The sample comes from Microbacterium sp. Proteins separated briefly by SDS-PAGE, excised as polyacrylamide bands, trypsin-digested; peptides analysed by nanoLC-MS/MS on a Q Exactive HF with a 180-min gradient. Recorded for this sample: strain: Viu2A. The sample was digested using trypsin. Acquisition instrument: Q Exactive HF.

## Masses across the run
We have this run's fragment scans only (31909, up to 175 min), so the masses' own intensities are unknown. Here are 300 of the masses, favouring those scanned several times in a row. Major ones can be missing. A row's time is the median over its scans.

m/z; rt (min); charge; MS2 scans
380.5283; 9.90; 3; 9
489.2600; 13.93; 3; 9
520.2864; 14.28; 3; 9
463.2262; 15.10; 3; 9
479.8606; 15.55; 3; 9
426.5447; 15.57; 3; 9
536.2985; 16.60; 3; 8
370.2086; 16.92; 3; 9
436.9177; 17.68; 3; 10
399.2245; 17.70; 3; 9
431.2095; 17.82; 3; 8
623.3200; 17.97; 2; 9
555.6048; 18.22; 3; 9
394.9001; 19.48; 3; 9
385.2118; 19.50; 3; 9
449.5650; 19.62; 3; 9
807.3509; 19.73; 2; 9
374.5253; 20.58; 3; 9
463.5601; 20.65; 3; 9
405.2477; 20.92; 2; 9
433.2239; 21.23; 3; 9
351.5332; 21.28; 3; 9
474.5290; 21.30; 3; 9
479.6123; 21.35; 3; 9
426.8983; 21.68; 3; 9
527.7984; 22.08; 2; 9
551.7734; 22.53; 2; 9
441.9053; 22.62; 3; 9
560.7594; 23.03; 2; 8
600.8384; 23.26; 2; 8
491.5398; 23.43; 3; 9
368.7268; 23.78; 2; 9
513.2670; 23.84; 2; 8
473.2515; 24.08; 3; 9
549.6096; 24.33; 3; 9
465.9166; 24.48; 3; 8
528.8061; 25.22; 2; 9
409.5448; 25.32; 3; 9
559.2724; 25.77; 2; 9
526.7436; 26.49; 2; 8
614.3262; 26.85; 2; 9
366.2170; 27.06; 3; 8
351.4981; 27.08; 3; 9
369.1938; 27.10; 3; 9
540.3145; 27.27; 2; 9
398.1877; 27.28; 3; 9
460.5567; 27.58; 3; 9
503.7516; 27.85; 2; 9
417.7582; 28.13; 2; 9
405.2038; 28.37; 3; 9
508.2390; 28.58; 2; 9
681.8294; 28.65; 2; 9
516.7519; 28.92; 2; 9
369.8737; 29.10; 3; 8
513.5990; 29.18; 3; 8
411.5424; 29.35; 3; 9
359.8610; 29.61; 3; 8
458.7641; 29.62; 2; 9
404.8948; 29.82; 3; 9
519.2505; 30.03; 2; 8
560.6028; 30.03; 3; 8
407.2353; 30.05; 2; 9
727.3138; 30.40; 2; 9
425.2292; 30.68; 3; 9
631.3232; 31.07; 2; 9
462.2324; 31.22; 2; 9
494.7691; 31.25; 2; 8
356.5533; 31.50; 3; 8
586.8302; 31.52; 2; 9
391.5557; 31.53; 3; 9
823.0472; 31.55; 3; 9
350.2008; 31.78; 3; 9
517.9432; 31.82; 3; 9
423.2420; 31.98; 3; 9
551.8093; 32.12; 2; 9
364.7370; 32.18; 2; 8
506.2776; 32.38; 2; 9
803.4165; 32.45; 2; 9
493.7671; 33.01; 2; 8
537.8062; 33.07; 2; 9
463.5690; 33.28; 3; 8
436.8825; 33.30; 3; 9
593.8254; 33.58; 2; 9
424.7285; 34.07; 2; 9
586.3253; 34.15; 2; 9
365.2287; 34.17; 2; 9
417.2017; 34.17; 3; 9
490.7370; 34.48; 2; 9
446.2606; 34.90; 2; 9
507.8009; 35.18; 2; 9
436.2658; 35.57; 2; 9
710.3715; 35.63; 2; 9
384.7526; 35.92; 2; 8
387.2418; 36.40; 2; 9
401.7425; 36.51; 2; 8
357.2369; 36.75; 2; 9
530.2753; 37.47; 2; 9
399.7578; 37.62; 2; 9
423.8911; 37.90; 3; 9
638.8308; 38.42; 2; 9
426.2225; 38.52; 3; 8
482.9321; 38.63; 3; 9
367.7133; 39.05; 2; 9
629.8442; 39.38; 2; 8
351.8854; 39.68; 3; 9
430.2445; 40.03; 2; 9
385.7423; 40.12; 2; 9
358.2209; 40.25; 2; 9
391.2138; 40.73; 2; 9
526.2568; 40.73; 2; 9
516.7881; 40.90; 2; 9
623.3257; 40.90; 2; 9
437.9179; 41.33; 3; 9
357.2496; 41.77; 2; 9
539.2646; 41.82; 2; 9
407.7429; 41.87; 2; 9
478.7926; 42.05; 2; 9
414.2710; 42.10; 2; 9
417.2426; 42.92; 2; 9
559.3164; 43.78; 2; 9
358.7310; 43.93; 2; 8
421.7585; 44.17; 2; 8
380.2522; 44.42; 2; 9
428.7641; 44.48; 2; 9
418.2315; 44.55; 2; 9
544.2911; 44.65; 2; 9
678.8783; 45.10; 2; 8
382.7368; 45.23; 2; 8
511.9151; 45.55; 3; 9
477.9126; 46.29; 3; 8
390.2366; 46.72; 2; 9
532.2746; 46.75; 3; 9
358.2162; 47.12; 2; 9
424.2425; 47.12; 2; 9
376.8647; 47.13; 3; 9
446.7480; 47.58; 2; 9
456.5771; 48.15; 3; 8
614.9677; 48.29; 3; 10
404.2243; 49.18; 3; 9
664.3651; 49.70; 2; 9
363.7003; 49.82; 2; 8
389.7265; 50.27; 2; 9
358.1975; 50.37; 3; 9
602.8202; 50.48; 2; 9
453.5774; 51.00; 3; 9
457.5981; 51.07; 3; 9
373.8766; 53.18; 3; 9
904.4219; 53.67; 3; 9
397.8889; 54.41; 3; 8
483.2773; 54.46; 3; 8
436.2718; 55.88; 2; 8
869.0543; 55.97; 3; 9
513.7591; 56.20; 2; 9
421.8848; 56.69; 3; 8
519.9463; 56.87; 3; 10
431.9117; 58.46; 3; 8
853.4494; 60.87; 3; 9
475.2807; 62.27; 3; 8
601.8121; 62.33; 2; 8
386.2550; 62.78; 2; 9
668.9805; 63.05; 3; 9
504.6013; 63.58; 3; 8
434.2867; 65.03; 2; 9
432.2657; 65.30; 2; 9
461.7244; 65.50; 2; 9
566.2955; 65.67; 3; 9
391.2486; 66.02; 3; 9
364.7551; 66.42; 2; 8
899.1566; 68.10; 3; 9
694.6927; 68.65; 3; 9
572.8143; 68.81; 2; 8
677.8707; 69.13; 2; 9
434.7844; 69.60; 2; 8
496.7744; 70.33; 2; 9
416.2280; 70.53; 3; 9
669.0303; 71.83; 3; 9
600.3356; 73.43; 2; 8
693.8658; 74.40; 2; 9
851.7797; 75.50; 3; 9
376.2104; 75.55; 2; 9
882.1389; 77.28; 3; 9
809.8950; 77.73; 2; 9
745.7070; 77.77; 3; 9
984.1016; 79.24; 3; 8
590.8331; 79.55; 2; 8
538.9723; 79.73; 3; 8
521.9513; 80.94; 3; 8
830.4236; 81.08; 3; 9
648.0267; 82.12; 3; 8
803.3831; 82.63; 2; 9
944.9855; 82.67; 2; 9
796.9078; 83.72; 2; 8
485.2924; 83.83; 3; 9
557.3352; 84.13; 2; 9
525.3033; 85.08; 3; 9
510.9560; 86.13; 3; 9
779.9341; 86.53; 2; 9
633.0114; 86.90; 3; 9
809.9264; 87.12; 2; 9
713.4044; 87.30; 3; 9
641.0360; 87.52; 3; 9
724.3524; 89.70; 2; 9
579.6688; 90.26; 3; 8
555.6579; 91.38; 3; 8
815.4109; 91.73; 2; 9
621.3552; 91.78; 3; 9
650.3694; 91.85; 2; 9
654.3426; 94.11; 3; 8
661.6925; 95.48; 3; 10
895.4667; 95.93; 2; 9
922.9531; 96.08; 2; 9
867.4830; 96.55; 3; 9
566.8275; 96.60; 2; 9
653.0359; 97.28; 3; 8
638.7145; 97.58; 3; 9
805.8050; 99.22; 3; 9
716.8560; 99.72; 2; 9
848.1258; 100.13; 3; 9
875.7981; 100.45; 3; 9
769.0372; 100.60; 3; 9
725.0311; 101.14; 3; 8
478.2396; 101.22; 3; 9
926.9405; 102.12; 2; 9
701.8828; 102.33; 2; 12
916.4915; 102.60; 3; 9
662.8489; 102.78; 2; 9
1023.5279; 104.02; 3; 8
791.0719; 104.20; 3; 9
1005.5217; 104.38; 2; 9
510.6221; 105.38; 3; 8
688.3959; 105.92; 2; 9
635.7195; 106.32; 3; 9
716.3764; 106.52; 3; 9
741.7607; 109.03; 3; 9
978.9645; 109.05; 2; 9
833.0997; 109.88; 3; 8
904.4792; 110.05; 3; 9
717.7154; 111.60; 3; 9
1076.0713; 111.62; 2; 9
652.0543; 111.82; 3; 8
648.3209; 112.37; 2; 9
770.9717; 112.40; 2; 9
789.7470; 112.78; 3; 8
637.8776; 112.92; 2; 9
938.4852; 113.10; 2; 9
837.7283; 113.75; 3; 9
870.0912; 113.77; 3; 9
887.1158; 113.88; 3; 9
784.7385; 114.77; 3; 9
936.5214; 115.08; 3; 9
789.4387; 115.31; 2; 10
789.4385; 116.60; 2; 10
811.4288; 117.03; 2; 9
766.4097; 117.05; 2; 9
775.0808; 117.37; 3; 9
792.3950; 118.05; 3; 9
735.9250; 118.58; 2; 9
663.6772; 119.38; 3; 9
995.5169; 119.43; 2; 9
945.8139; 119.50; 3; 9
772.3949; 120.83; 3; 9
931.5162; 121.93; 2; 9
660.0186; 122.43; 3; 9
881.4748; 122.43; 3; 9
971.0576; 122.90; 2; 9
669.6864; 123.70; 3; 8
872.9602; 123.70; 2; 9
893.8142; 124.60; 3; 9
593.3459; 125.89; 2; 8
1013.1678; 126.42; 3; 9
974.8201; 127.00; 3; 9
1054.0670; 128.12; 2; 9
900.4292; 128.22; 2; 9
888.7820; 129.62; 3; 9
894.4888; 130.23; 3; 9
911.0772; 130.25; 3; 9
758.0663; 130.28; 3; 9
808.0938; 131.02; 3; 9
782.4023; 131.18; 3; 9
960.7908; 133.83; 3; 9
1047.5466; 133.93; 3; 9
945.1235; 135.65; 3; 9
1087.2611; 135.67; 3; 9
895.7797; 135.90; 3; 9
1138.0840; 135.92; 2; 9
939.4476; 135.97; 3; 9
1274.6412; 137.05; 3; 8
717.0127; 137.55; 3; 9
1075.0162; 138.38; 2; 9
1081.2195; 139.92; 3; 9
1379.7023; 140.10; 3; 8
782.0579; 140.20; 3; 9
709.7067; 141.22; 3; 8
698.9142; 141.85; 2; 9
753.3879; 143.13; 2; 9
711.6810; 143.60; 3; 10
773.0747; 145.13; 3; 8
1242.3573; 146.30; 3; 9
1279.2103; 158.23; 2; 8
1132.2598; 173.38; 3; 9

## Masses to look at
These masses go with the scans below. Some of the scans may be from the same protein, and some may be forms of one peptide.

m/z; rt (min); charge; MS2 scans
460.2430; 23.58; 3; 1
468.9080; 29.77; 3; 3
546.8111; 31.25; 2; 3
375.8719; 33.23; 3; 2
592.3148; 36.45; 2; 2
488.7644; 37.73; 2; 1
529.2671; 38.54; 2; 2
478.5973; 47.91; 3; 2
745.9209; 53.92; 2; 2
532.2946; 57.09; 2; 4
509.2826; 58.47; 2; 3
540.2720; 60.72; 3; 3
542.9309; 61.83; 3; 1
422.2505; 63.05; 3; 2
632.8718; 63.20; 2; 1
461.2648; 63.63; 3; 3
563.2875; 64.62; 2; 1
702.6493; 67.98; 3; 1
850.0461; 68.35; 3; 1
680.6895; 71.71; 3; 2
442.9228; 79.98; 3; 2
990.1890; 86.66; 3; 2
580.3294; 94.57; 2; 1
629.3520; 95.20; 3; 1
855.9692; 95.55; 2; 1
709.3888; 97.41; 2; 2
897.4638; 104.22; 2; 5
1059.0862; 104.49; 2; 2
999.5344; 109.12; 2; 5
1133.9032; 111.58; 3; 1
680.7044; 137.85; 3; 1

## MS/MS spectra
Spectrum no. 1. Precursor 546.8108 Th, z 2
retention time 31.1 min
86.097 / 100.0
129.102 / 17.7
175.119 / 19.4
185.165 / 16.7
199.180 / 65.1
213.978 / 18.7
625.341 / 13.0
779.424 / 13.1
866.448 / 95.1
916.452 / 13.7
Peaks accounted for:
86.097: L/I immonium
175.119: y1
199.180: a2
625.341: y5
779.424: y7
866.448: y8
Ranking:
  IISGPEIHAR | probable

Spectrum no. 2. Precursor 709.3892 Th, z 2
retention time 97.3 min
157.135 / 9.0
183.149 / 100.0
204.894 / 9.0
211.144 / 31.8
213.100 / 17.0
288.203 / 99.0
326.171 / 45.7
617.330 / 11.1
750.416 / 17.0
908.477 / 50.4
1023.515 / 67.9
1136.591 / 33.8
Peaks accounted for:
157.135: a2
183.149: PL-CO internal
211.144: PL internal
288.203: y2
326.171: PLD internal
617.330: y11++
750.416: y6
908.477: y8
1023.515: y9
1136.591: y10
Ranking:
  LAPLDGTTFVDLR | confident

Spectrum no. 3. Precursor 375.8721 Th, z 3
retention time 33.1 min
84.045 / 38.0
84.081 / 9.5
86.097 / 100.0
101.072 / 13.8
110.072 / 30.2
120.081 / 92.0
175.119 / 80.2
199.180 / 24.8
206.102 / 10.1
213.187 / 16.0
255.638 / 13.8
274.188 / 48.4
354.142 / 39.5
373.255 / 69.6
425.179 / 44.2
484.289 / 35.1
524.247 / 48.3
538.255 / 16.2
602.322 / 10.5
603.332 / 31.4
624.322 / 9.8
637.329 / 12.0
Peaks accounted for:
84.045: Q-NH3 immonium
86.097: L/I immonium
101.072: Q immonium
110.072: H immonium
175.119: y1
274.188: y2
354.142: b3
373.255: y3
425.179: b4
484.289: y4-NH3
Ranking:
  DTHALSQVVR | confident

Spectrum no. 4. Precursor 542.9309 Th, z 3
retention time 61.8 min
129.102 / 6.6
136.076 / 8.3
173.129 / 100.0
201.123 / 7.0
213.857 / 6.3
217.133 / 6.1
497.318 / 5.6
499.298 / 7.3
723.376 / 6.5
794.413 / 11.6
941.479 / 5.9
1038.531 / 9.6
Peaks accounted for:
173.129: a2
201.123: b2
723.376: y6
794.413: y7
941.479: y8
1038.531: y9
Ranking:
  SLESGDPFASGKEFR | probable

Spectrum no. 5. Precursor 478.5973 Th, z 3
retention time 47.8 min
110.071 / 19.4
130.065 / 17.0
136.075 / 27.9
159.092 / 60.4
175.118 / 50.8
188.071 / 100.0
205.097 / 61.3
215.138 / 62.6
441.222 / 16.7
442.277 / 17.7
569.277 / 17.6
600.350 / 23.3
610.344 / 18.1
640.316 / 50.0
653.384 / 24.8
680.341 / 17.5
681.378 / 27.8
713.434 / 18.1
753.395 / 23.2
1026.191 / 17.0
Peaks accounted for:
110.071: H immonium
159.092: W immonium
175.118: y1
441.222: y3
569.277: y4
610.344: b5
640.316: y5
653.384: a6
681.378: b6
753.395: y6
Ranking:
  RPAVWAIAQEHR | confident

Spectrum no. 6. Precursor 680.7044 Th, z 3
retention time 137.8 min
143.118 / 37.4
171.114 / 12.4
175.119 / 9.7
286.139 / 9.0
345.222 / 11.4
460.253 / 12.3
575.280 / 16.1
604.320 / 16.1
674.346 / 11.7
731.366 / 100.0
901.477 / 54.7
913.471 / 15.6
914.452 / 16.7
Peaks accounted for:
143.118: GL-CO internal
171.114: GL internal
175.119: y1
286.139: DVA internal
345.222: y3
460.253: y4
575.280: y5
674.346: y6
731.366: y7
901.477: y9
913.471: b10
Ranking:
  AGLTAAEVAELLGIGVDDVAR | probable

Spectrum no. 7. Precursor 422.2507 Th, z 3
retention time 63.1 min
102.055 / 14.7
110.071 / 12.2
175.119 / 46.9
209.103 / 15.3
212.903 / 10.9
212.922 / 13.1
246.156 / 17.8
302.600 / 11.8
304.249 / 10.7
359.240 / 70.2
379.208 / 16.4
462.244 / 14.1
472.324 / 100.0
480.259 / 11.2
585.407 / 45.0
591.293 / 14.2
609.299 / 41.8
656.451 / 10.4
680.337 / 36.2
Peaks accounted for:
102.055: E immonium
110.071: H immonium
175.119: y1
209.103: b2
246.156: y2
359.240: y3
379.208: b4
462.244: b5-H2O
472.324: y4
480.259: b5
585.407: y5
591.293: b6-H2O
609.299: b6
656.451: y6
680.337: b7
Ranking:
  HAVATEALLLAR | confident

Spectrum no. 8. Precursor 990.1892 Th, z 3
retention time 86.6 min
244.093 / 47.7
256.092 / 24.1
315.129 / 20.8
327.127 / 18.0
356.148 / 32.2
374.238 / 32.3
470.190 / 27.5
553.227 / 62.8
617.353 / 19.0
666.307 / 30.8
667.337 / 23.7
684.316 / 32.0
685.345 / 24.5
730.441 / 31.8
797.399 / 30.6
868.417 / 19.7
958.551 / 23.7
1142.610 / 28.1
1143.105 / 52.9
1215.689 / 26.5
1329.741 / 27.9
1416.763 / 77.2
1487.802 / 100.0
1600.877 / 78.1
Peaks accounted for:
244.093: QD internal
315.129: AQD internal
374.238: y4
617.353: y6
667.337: b7-H2O
684.316: PEENTI internal
685.345: b7
730.441: y7
958.551: y9
1142.610: y22++
1143.105: y22++ isotope
1215.689: y12
1329.741: y13
1416.763: y14
1487.802: y15
1600.877: y16
Ranking:
  LAQDTGVPEENTIIASNGTVIDLKDGVAK | probable

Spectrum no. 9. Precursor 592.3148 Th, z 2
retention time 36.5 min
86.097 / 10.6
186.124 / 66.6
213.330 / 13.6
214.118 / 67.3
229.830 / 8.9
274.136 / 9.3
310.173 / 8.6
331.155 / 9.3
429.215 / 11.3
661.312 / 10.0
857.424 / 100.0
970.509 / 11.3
Peaks accounted for:
86.097: L/I immonium
186.124: a2
214.118: b2
310.173: b3-NH3
331.155: y5++
429.215: y7++
857.424: y7
970.509: y8
Ranking:
  NVLPVHGEYR | probable

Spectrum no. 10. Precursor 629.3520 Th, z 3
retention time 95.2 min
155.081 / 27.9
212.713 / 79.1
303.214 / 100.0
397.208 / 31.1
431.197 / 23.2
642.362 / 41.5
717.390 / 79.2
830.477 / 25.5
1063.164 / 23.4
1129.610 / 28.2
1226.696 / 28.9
Peaks accounted for:
155.081: PG internal
303.214: y2
397.208: PGLE internal
431.197: b4-NH3
642.362: b6-H2O
717.390: y6
830.477: y7
1129.610: y10
1226.696: y11
Ranking:
  QTAFLVPGLEIEVADKR | probable

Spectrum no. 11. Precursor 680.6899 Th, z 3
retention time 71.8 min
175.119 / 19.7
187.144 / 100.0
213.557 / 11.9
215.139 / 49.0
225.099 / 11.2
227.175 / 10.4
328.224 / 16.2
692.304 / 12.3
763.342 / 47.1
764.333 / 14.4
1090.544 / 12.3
Peaks accounted for:
175.119: y1
187.144: a2
215.139: b2
225.099: SH internal
227.175: II internal
328.224: b3
692.304: y5
763.342: y6
Ranking:
  TIILVSHSAQQVAELC(cam)DR | probable

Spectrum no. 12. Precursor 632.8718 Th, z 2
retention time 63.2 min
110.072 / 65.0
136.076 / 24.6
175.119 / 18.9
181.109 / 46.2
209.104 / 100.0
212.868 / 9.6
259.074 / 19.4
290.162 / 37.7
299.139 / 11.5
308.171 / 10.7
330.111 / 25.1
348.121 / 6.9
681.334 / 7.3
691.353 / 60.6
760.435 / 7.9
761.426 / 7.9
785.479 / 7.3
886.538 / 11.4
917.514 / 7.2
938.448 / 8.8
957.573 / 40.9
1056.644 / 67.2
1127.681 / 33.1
Peaks accounted for:
110.072: H immonium
175.119: y1
181.109: a2
209.104: b2
290.162: b3-H2O
308.171: b3
886.538: y8
957.573: y9
1056.644: y10
1127.681: y11
Ranking:
  HAVATEALLLAR | confident

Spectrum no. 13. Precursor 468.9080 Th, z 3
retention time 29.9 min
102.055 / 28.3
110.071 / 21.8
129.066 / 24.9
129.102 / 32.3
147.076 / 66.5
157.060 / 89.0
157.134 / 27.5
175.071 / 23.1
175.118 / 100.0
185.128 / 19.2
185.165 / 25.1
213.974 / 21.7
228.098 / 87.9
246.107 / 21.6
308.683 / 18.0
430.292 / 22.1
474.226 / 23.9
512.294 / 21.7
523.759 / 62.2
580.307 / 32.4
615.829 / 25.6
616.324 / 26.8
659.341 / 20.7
Peaks accounted for:
102.055: E immonium
147.076: a2
157.060: b2-H2O
157.134: AL-CO internal
175.071: b2
175.118: y1
185.128: AL internal
228.098: b3-H2O
246.107: b3
308.683: y5++
430.292: y3
474.226: y8++
523.759: y9++
580.307: y10++
615.829: y11++
659.341: y12++
Ranking:
  SSALVESDADRVR | confident

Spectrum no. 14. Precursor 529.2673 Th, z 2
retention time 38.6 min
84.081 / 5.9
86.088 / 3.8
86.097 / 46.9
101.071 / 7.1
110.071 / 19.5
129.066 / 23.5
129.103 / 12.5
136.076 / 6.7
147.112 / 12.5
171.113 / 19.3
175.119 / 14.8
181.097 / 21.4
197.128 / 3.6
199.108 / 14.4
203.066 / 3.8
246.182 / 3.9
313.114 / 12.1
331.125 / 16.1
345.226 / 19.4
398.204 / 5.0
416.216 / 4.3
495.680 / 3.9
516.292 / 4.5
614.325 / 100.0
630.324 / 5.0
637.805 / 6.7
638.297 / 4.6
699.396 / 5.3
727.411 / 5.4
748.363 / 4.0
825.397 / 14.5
Peaks accounted for:
86.097: L/I immonium
101.071: a2
129.066: b2
171.113: GI internal
175.119: y1
203.066: SD internal
313.114: b4-H2O
331.125: b4
345.226: y3
614.325: y6
727.411: y7
Ranking:
  GASDIPGDGIR | confident

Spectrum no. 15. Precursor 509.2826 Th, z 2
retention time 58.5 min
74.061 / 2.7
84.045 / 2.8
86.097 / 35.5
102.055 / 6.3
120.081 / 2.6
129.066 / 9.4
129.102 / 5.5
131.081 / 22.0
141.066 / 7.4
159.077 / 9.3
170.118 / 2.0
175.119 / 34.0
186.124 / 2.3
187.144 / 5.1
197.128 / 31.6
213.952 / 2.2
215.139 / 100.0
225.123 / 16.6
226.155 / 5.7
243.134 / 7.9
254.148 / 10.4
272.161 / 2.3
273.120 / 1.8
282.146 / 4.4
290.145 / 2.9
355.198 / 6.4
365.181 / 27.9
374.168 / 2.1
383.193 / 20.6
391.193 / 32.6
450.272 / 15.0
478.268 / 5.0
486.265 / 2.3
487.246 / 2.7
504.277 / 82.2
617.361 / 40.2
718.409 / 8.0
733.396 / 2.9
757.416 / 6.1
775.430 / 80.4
Peaks accounted for:
74.061: T immonium
84.045: E-H2O immonium
86.097: L/I immonium
102.055: a1
131.081: GT-CO internal
141.066: GT-H2O internal
159.077: GT internal
175.119: y1
215.139: a2
225.123: b2-H2O
243.134: b2
272.161: a3
273.120: y2-NH3
282.146: b3-H2O
290.145: y2
374.168: y3-NH3
383.193: b4-H2O
391.193: y3
486.265: y4-H2O
487.246: y4-NH3
504.277: y4
617.361: y5
718.409: y6
757.416: y7-H2O
775.430: y7
Ranking:
  EIGTILTDR | confident

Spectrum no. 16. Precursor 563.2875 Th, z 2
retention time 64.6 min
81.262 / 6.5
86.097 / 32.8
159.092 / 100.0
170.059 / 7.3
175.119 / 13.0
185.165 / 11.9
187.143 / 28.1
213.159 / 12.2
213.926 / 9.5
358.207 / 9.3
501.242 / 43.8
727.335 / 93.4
Peaks accounted for:
86.097: L/I immonium
159.092: W immonium
175.119: y1
185.165: a2
213.159: b2
501.242: y5
727.335: y7
Ranking:
  VLWPEPGGDR | probable

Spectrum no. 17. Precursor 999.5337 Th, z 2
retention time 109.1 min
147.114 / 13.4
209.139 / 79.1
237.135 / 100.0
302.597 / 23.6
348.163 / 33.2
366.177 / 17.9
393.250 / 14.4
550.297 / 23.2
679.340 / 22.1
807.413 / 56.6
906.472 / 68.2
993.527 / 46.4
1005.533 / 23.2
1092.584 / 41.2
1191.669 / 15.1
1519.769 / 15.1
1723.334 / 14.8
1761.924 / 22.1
Peaks accounted for:
147.114: y1
209.139: a2
237.135: b2
348.163: b3-H2O
366.177: b3
393.250: y3
550.297: b5
679.340: b6
807.413: b7
906.472: b8
993.527: y9
1005.533: b9
1092.584: b10
1191.669: y11
1761.924: y16
Ranking:
  HVELAEQVVSVGEEVFVK | confident

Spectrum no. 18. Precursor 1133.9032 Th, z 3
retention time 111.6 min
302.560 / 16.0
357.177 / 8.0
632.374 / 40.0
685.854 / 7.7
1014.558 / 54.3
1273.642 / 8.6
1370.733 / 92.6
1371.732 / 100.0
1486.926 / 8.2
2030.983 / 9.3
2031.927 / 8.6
Peaks accounted for:
357.177: PGTT internal
632.374: y6
685.854: y14++
1014.558: y10
1370.733: y14
1371.732: y14 isotope
Ranking:
  DAPTPDYTEATLRDEAGLLPGTTPIGDGSILSR | possible

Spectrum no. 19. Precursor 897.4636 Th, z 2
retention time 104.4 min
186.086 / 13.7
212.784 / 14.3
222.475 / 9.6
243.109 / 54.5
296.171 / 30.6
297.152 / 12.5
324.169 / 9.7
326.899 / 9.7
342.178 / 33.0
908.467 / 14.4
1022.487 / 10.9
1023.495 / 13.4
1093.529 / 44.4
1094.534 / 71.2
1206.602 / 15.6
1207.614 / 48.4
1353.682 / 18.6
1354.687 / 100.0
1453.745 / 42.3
Peaks accounted for:
186.086: b2
243.109: b3
324.169: b4-H2O
342.178: b4
1022.487: y9
1023.495: y9 isotope
1093.529: y10
1206.602: y11
1353.682: y12
Ranking:
  ANGVVFIADEVQTGFAR | probable

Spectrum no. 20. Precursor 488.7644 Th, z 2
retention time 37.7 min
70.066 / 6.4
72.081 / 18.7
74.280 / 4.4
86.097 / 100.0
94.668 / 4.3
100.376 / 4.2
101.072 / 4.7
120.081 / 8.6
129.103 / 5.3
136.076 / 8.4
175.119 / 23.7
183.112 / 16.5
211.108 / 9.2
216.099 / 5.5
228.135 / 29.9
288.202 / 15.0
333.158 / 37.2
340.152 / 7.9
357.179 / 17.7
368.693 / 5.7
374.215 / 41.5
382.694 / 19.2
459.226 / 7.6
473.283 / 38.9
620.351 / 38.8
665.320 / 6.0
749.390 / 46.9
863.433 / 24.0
Peaks accounted for:
86.097: L/I immonium
101.072: Q immonium
120.081: F immonium
175.119: y1
211.108: b2-NH3
228.135: b2
333.158: GQF internal
340.152: b3-NH3
357.179: b3
620.351: y5
749.390: y6
863.433: y7
Ranking:
  LNEIGQFR | confident

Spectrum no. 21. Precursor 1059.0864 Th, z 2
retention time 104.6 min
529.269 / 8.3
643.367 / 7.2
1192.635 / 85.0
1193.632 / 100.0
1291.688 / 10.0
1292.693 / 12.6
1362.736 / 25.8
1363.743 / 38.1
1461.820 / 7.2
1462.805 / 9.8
Peaks accounted for:
529.269: y4
1192.635: y11
1193.632: y11 isotope
1291.688: y12
1292.693: y12 isotope
1362.736: y13
1363.743: y13 isotope
1461.820: y14
Ranking:
  ALLDTAAVAVPLGGPELPQER | probable

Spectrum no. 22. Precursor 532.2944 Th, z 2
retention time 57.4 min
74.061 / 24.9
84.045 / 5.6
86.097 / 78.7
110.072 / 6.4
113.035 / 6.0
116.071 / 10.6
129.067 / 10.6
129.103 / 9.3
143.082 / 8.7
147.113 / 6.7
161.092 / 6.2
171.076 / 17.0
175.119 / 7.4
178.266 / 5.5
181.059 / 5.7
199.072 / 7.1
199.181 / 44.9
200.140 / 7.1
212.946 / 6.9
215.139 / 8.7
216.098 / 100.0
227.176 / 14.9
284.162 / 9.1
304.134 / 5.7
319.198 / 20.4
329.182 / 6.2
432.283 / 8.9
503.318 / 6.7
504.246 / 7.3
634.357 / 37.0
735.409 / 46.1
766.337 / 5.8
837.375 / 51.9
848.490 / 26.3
Peaks accounted for:
74.061: a1
86.097: L/I immonium
129.103: y1-H2O
147.113: y1
199.072: b2-NH3
200.140: y2-H2O
215.139: LT internal
216.098: b2
304.134: TMA internal
319.198: y3
329.182: b3
432.283: y4
503.318: y5
634.357: y6
735.409: y7
848.490: y8
Ranking:
  TNLTMALTAK | confident

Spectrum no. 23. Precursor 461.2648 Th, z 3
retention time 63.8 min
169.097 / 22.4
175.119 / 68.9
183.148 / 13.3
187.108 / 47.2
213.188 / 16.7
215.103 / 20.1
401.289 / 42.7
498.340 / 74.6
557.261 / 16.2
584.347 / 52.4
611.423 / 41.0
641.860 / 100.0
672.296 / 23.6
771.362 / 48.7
Peaks accounted for:
175.119: y1
187.108: a2
215.103: b2
401.289: y3
498.340: y4
584.347: y10++
611.423: y5
641.860: y11++
771.362: b7
Ranking:
  VDEVRGDLPLIR | confident

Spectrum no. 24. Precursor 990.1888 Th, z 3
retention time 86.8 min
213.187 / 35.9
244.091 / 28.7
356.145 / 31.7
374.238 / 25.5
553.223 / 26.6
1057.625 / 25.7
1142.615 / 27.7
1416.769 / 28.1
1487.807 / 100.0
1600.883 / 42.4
The same precursor as scan 8 and at about the same time. Recurring here: that scan's y4, y14, y15, y16 and y22++.
Peaks accounted for:
244.091: QD internal
356.145: PEE internal
374.238: y4
1057.625: y10
1142.615: y22++
1416.769: y14
1487.807: y15
1600.883: y16
Ranking:
  LAQDTGVPEENTIIASNGTVIDLKDGVAK | possible

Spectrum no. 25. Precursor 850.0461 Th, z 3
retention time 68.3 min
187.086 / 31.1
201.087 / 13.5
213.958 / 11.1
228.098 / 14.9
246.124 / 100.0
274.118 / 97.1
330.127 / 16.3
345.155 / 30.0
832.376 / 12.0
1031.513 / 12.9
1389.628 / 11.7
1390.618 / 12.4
Peaks accounted for:
201.087: y2-H2O
246.124: a2
274.118: b2
330.127: AEE internal
345.155: b3
832.376: y9
1031.513: y11
1389.628: y14
Ranking:
  SWAEEEAVEQGWDAKGDAKGQGAE | possible

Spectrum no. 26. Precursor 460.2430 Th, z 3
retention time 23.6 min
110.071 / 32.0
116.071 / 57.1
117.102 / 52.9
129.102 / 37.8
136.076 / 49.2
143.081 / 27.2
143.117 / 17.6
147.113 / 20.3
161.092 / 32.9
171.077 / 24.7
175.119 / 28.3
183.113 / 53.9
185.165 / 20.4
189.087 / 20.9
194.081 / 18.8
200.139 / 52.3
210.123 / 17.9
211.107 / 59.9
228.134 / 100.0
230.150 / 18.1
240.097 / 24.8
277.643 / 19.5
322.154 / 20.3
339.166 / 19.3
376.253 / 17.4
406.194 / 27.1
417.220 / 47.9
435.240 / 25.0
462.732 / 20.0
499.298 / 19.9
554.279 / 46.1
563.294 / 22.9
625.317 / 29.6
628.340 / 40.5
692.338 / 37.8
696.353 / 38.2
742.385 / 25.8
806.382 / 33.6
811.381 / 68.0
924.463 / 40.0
Peaks accounted for:
110.071: H immonium
143.081: AA internal
175.119: y1
200.139: a2
210.123: b2-H2O
211.107: b2-NH3
228.134: b2
277.643: y5++
339.166: b3-NH3
406.194: y8++
417.220: y4
462.732: y9++
554.279: y5
625.317: y6
696.353: y7
811.381: y8
924.463: y9
Ranking:
  VQQVIDAAHANGR | likely
  VQQVLDAAHANGR | unlikely

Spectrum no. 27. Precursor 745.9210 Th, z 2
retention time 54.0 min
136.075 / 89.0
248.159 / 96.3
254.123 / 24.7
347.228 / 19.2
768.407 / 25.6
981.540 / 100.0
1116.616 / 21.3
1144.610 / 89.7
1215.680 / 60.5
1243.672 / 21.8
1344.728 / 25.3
Peaks accounted for:
136.075: Y immonium
248.159: y2
254.123: b2-NH3
347.228: y3
981.540: b9
1116.616: a10
1144.610: b10
1215.680: a11
1243.672: b11
1344.728: b12
Ranking:
  NRVIVEGVNYVTK | probable

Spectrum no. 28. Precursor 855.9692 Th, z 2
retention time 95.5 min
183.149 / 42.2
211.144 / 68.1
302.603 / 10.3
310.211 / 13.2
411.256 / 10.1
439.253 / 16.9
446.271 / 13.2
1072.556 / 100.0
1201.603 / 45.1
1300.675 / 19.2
Peaks accounted for:
183.149: IP-CO internal
211.144: IP internal
310.211: PLV internal
411.256: b4
439.253: PLVE internal
446.271: y4
1072.556: y10
1201.603: y11
1300.675: y12
Ranking:
  SIPLVEPTALEDGTLR | probable

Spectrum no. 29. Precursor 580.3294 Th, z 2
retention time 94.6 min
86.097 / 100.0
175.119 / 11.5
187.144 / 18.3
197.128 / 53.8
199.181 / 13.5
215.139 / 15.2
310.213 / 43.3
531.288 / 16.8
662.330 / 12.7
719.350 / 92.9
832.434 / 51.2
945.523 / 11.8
Peaks accounted for:
86.097: L/I immonium
175.119: y1
187.144: a2
197.128: b2-H2O
215.139: b2
310.213: b3-H2O
531.288: y5
662.330: y6
719.350: y7
832.434: y8
945.523: y9
Ranking:
  LTLLGMADAVR | confident

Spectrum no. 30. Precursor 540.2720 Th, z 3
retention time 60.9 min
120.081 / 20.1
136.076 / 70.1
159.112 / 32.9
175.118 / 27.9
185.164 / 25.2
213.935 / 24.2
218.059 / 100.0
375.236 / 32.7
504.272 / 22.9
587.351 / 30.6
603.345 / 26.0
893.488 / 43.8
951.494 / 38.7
Peaks accounted for:
120.081: F immonium
175.118: y1
218.059: b2
375.236: y3
504.272: y4
603.345: y5
951.494: y8
Ranking:
  GC(cam)VLTHSNFVELSR | probable

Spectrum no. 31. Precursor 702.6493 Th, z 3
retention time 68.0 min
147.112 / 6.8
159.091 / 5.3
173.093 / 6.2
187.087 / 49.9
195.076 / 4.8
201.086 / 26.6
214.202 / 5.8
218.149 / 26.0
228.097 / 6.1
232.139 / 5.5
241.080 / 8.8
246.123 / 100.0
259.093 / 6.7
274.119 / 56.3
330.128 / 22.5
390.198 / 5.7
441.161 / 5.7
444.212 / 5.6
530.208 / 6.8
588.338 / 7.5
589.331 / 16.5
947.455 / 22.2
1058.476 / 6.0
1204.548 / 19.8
Peaks accounted for:
147.112: y1
159.091: W immonium
173.093: AE-CO internal
187.087: y4-NH3++
201.086: AE internal
218.149: y2
241.080: EE-H2O internal
246.123: a2
259.093: EE internal
274.119: b2
330.128: AEE internal
390.198: y4
589.331: y6
947.455: y9
1058.476: y10-NH3
1204.548: y11
Ranking:
  SWAEEEAVEQGWDAKGDAK | probable

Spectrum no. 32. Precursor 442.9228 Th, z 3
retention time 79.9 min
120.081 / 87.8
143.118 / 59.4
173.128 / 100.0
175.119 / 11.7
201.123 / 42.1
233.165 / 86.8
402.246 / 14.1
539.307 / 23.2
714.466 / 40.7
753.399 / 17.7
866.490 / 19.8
Peaks accounted for:
120.081: F immonium
173.128: IS-CO internal
175.119: y1
201.123: IS internal
233.165: a2
402.246: y4
539.307: y5
753.399: y7
866.490: y8
Ranking:
  FISILDVHAGVR | probable

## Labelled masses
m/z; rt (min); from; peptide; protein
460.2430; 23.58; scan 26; VQQVIDAAHANGR (I or L uncertain); rnj
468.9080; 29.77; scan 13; SSALVESDADRVR; Uncharacterized protein (A0AAD3X105)
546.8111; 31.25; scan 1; IISGPEIHAR; rnj
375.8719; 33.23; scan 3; DTHALSQVVR; rnj
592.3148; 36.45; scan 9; NVLPVHGEYR; rnj
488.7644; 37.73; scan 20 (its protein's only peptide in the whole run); LNEIGQFR; Epoxide hydrolase (A0A4Y3QG97) (rests on one peptide)
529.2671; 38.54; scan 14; GASDIPGDGIR; Uncharacterized protein (A0AAD3X105)
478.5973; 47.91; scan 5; RPAVWAIAQEHR; SseB family protein (A0ACD4B9T6)
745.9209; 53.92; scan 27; NRVIVEGVNYVTK; rplX
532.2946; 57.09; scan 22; TNLTMALTAK; gabT
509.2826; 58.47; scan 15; EIGTILTDR; gabT
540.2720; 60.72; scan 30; GC(cam)VLTHSNFVELSR; Acyl-CoA synthetase (A0A4Y4B3M0)
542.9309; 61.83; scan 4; SLESGDPFASGKEFR; YajQ family cyclic di-GMP-binding protein (A0ACD4B4C5)
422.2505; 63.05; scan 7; HAVATEALLLAR; Dipeptidase (A0ACD4B9U6)
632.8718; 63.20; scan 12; HAVATEALLLAR; Dipeptidase (A0ACD4B9U6)
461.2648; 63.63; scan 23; VDEVRGDLPLIR; Acyl-CoA synthetase (A0A4Y4B3M0)
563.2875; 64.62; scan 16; VLWPEPGGDR; ddl
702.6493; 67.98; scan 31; SWAEEEAVEQGWDAKGDAK; SPOR domain-containing protein (A0ACD4BAZ1)
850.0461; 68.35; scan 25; SWAEEEAVEQGWDAKGDAKGQGAE (uncertain); SPOR domain-containing protein (A0ACD4BAZ1), if the peptide is right
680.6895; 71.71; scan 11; TIILVSHSAQQVAELC(cam)DR; ABC transporter ATP-binding protein (A0AAJ5SHY4)
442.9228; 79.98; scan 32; FISILDVHAGVR; Acyl-CoA synthetase (A0A4Y4B3M0)
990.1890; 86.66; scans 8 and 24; LAQDTGVPEENTIIASNGTVIDLKDGVAK; rnj
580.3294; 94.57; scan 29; LTLLGMADAVR; Dihydrolipoamide acetyltransferase component of pyruvate dehydrogenase complex (A0AAD3X6L9)
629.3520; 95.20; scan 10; QTAFLVPGLEIEVADKR; DNA topoisomerase (ATP-hydrolyzing) (A0AAD3X5T5)
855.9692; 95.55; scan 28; SIPLVEPTALEDGTLR; rnj
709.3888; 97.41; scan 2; LAPLDGTTFVDLR; ABC transporter ATP-binding protein (A0AAJ5SHY4)
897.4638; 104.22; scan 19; ANGVVFIADEVQTGFAR; gabT
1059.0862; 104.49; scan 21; ALLDTAAVAVPLGGPELPQER; gabT
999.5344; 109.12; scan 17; HVELAEQVVSVGEEVFVK; rpsA
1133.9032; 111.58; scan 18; DAPTPDYTEATLRDEAGLLPGTTPIGDGSILSR (uncertain); Dipeptidase (A0ACD4B9U6), if the peptide is right
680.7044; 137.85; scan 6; AGLTAAEVAELLGIGVDDVAR; DUF3071 domain-containing protein (A0AAD3X8H6)

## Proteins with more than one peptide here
- Scans 1, 3, 8, 9, 26 and 28: 6 peptides of Ribonuclease J (rnj, A0A4Y4BDZ1, Microbacterium maritypicum). These scans cover residues 2-17, 245-257, 391-400, 408-436, 486-495 and 525-534 of its 558 residues. Scan 24 may belong here too.
- Scans 2 and 11: 2 peptides of ABC transporter ATP-binding protein (PWF71_10755, A0AAJ5SHY4, Microbacterium maritypicum). These scans cover residues 203-220 and 327-339 of its 403 residues.
- Scans 13 and 14: 2 peptides of Uncharacterized protein (F6W70_15820, A0AAD3X105, Microbacterium maritypicum). These scans cover residues 95-105 and 128-140 of its 310 residues.
- Scans 15, 19, 21 and 22: 4 peptides of 4-aminobutyrate aminotransferase (gabT, A0A4Y4B4Y3, Microbacterium maritypicum). These scans cover residues 2-22, 171-180, 261-277 and 356-364 of its 454 residues.
- Scans 23, 30 and 32: 3 peptides of Acyl-CoA synthetase (F6W70_10425, A0A4Y4B3M0, Microbacterium maritypicum). These scans cover residues 132-143, 195-208 and 238-249 of its 610 residues.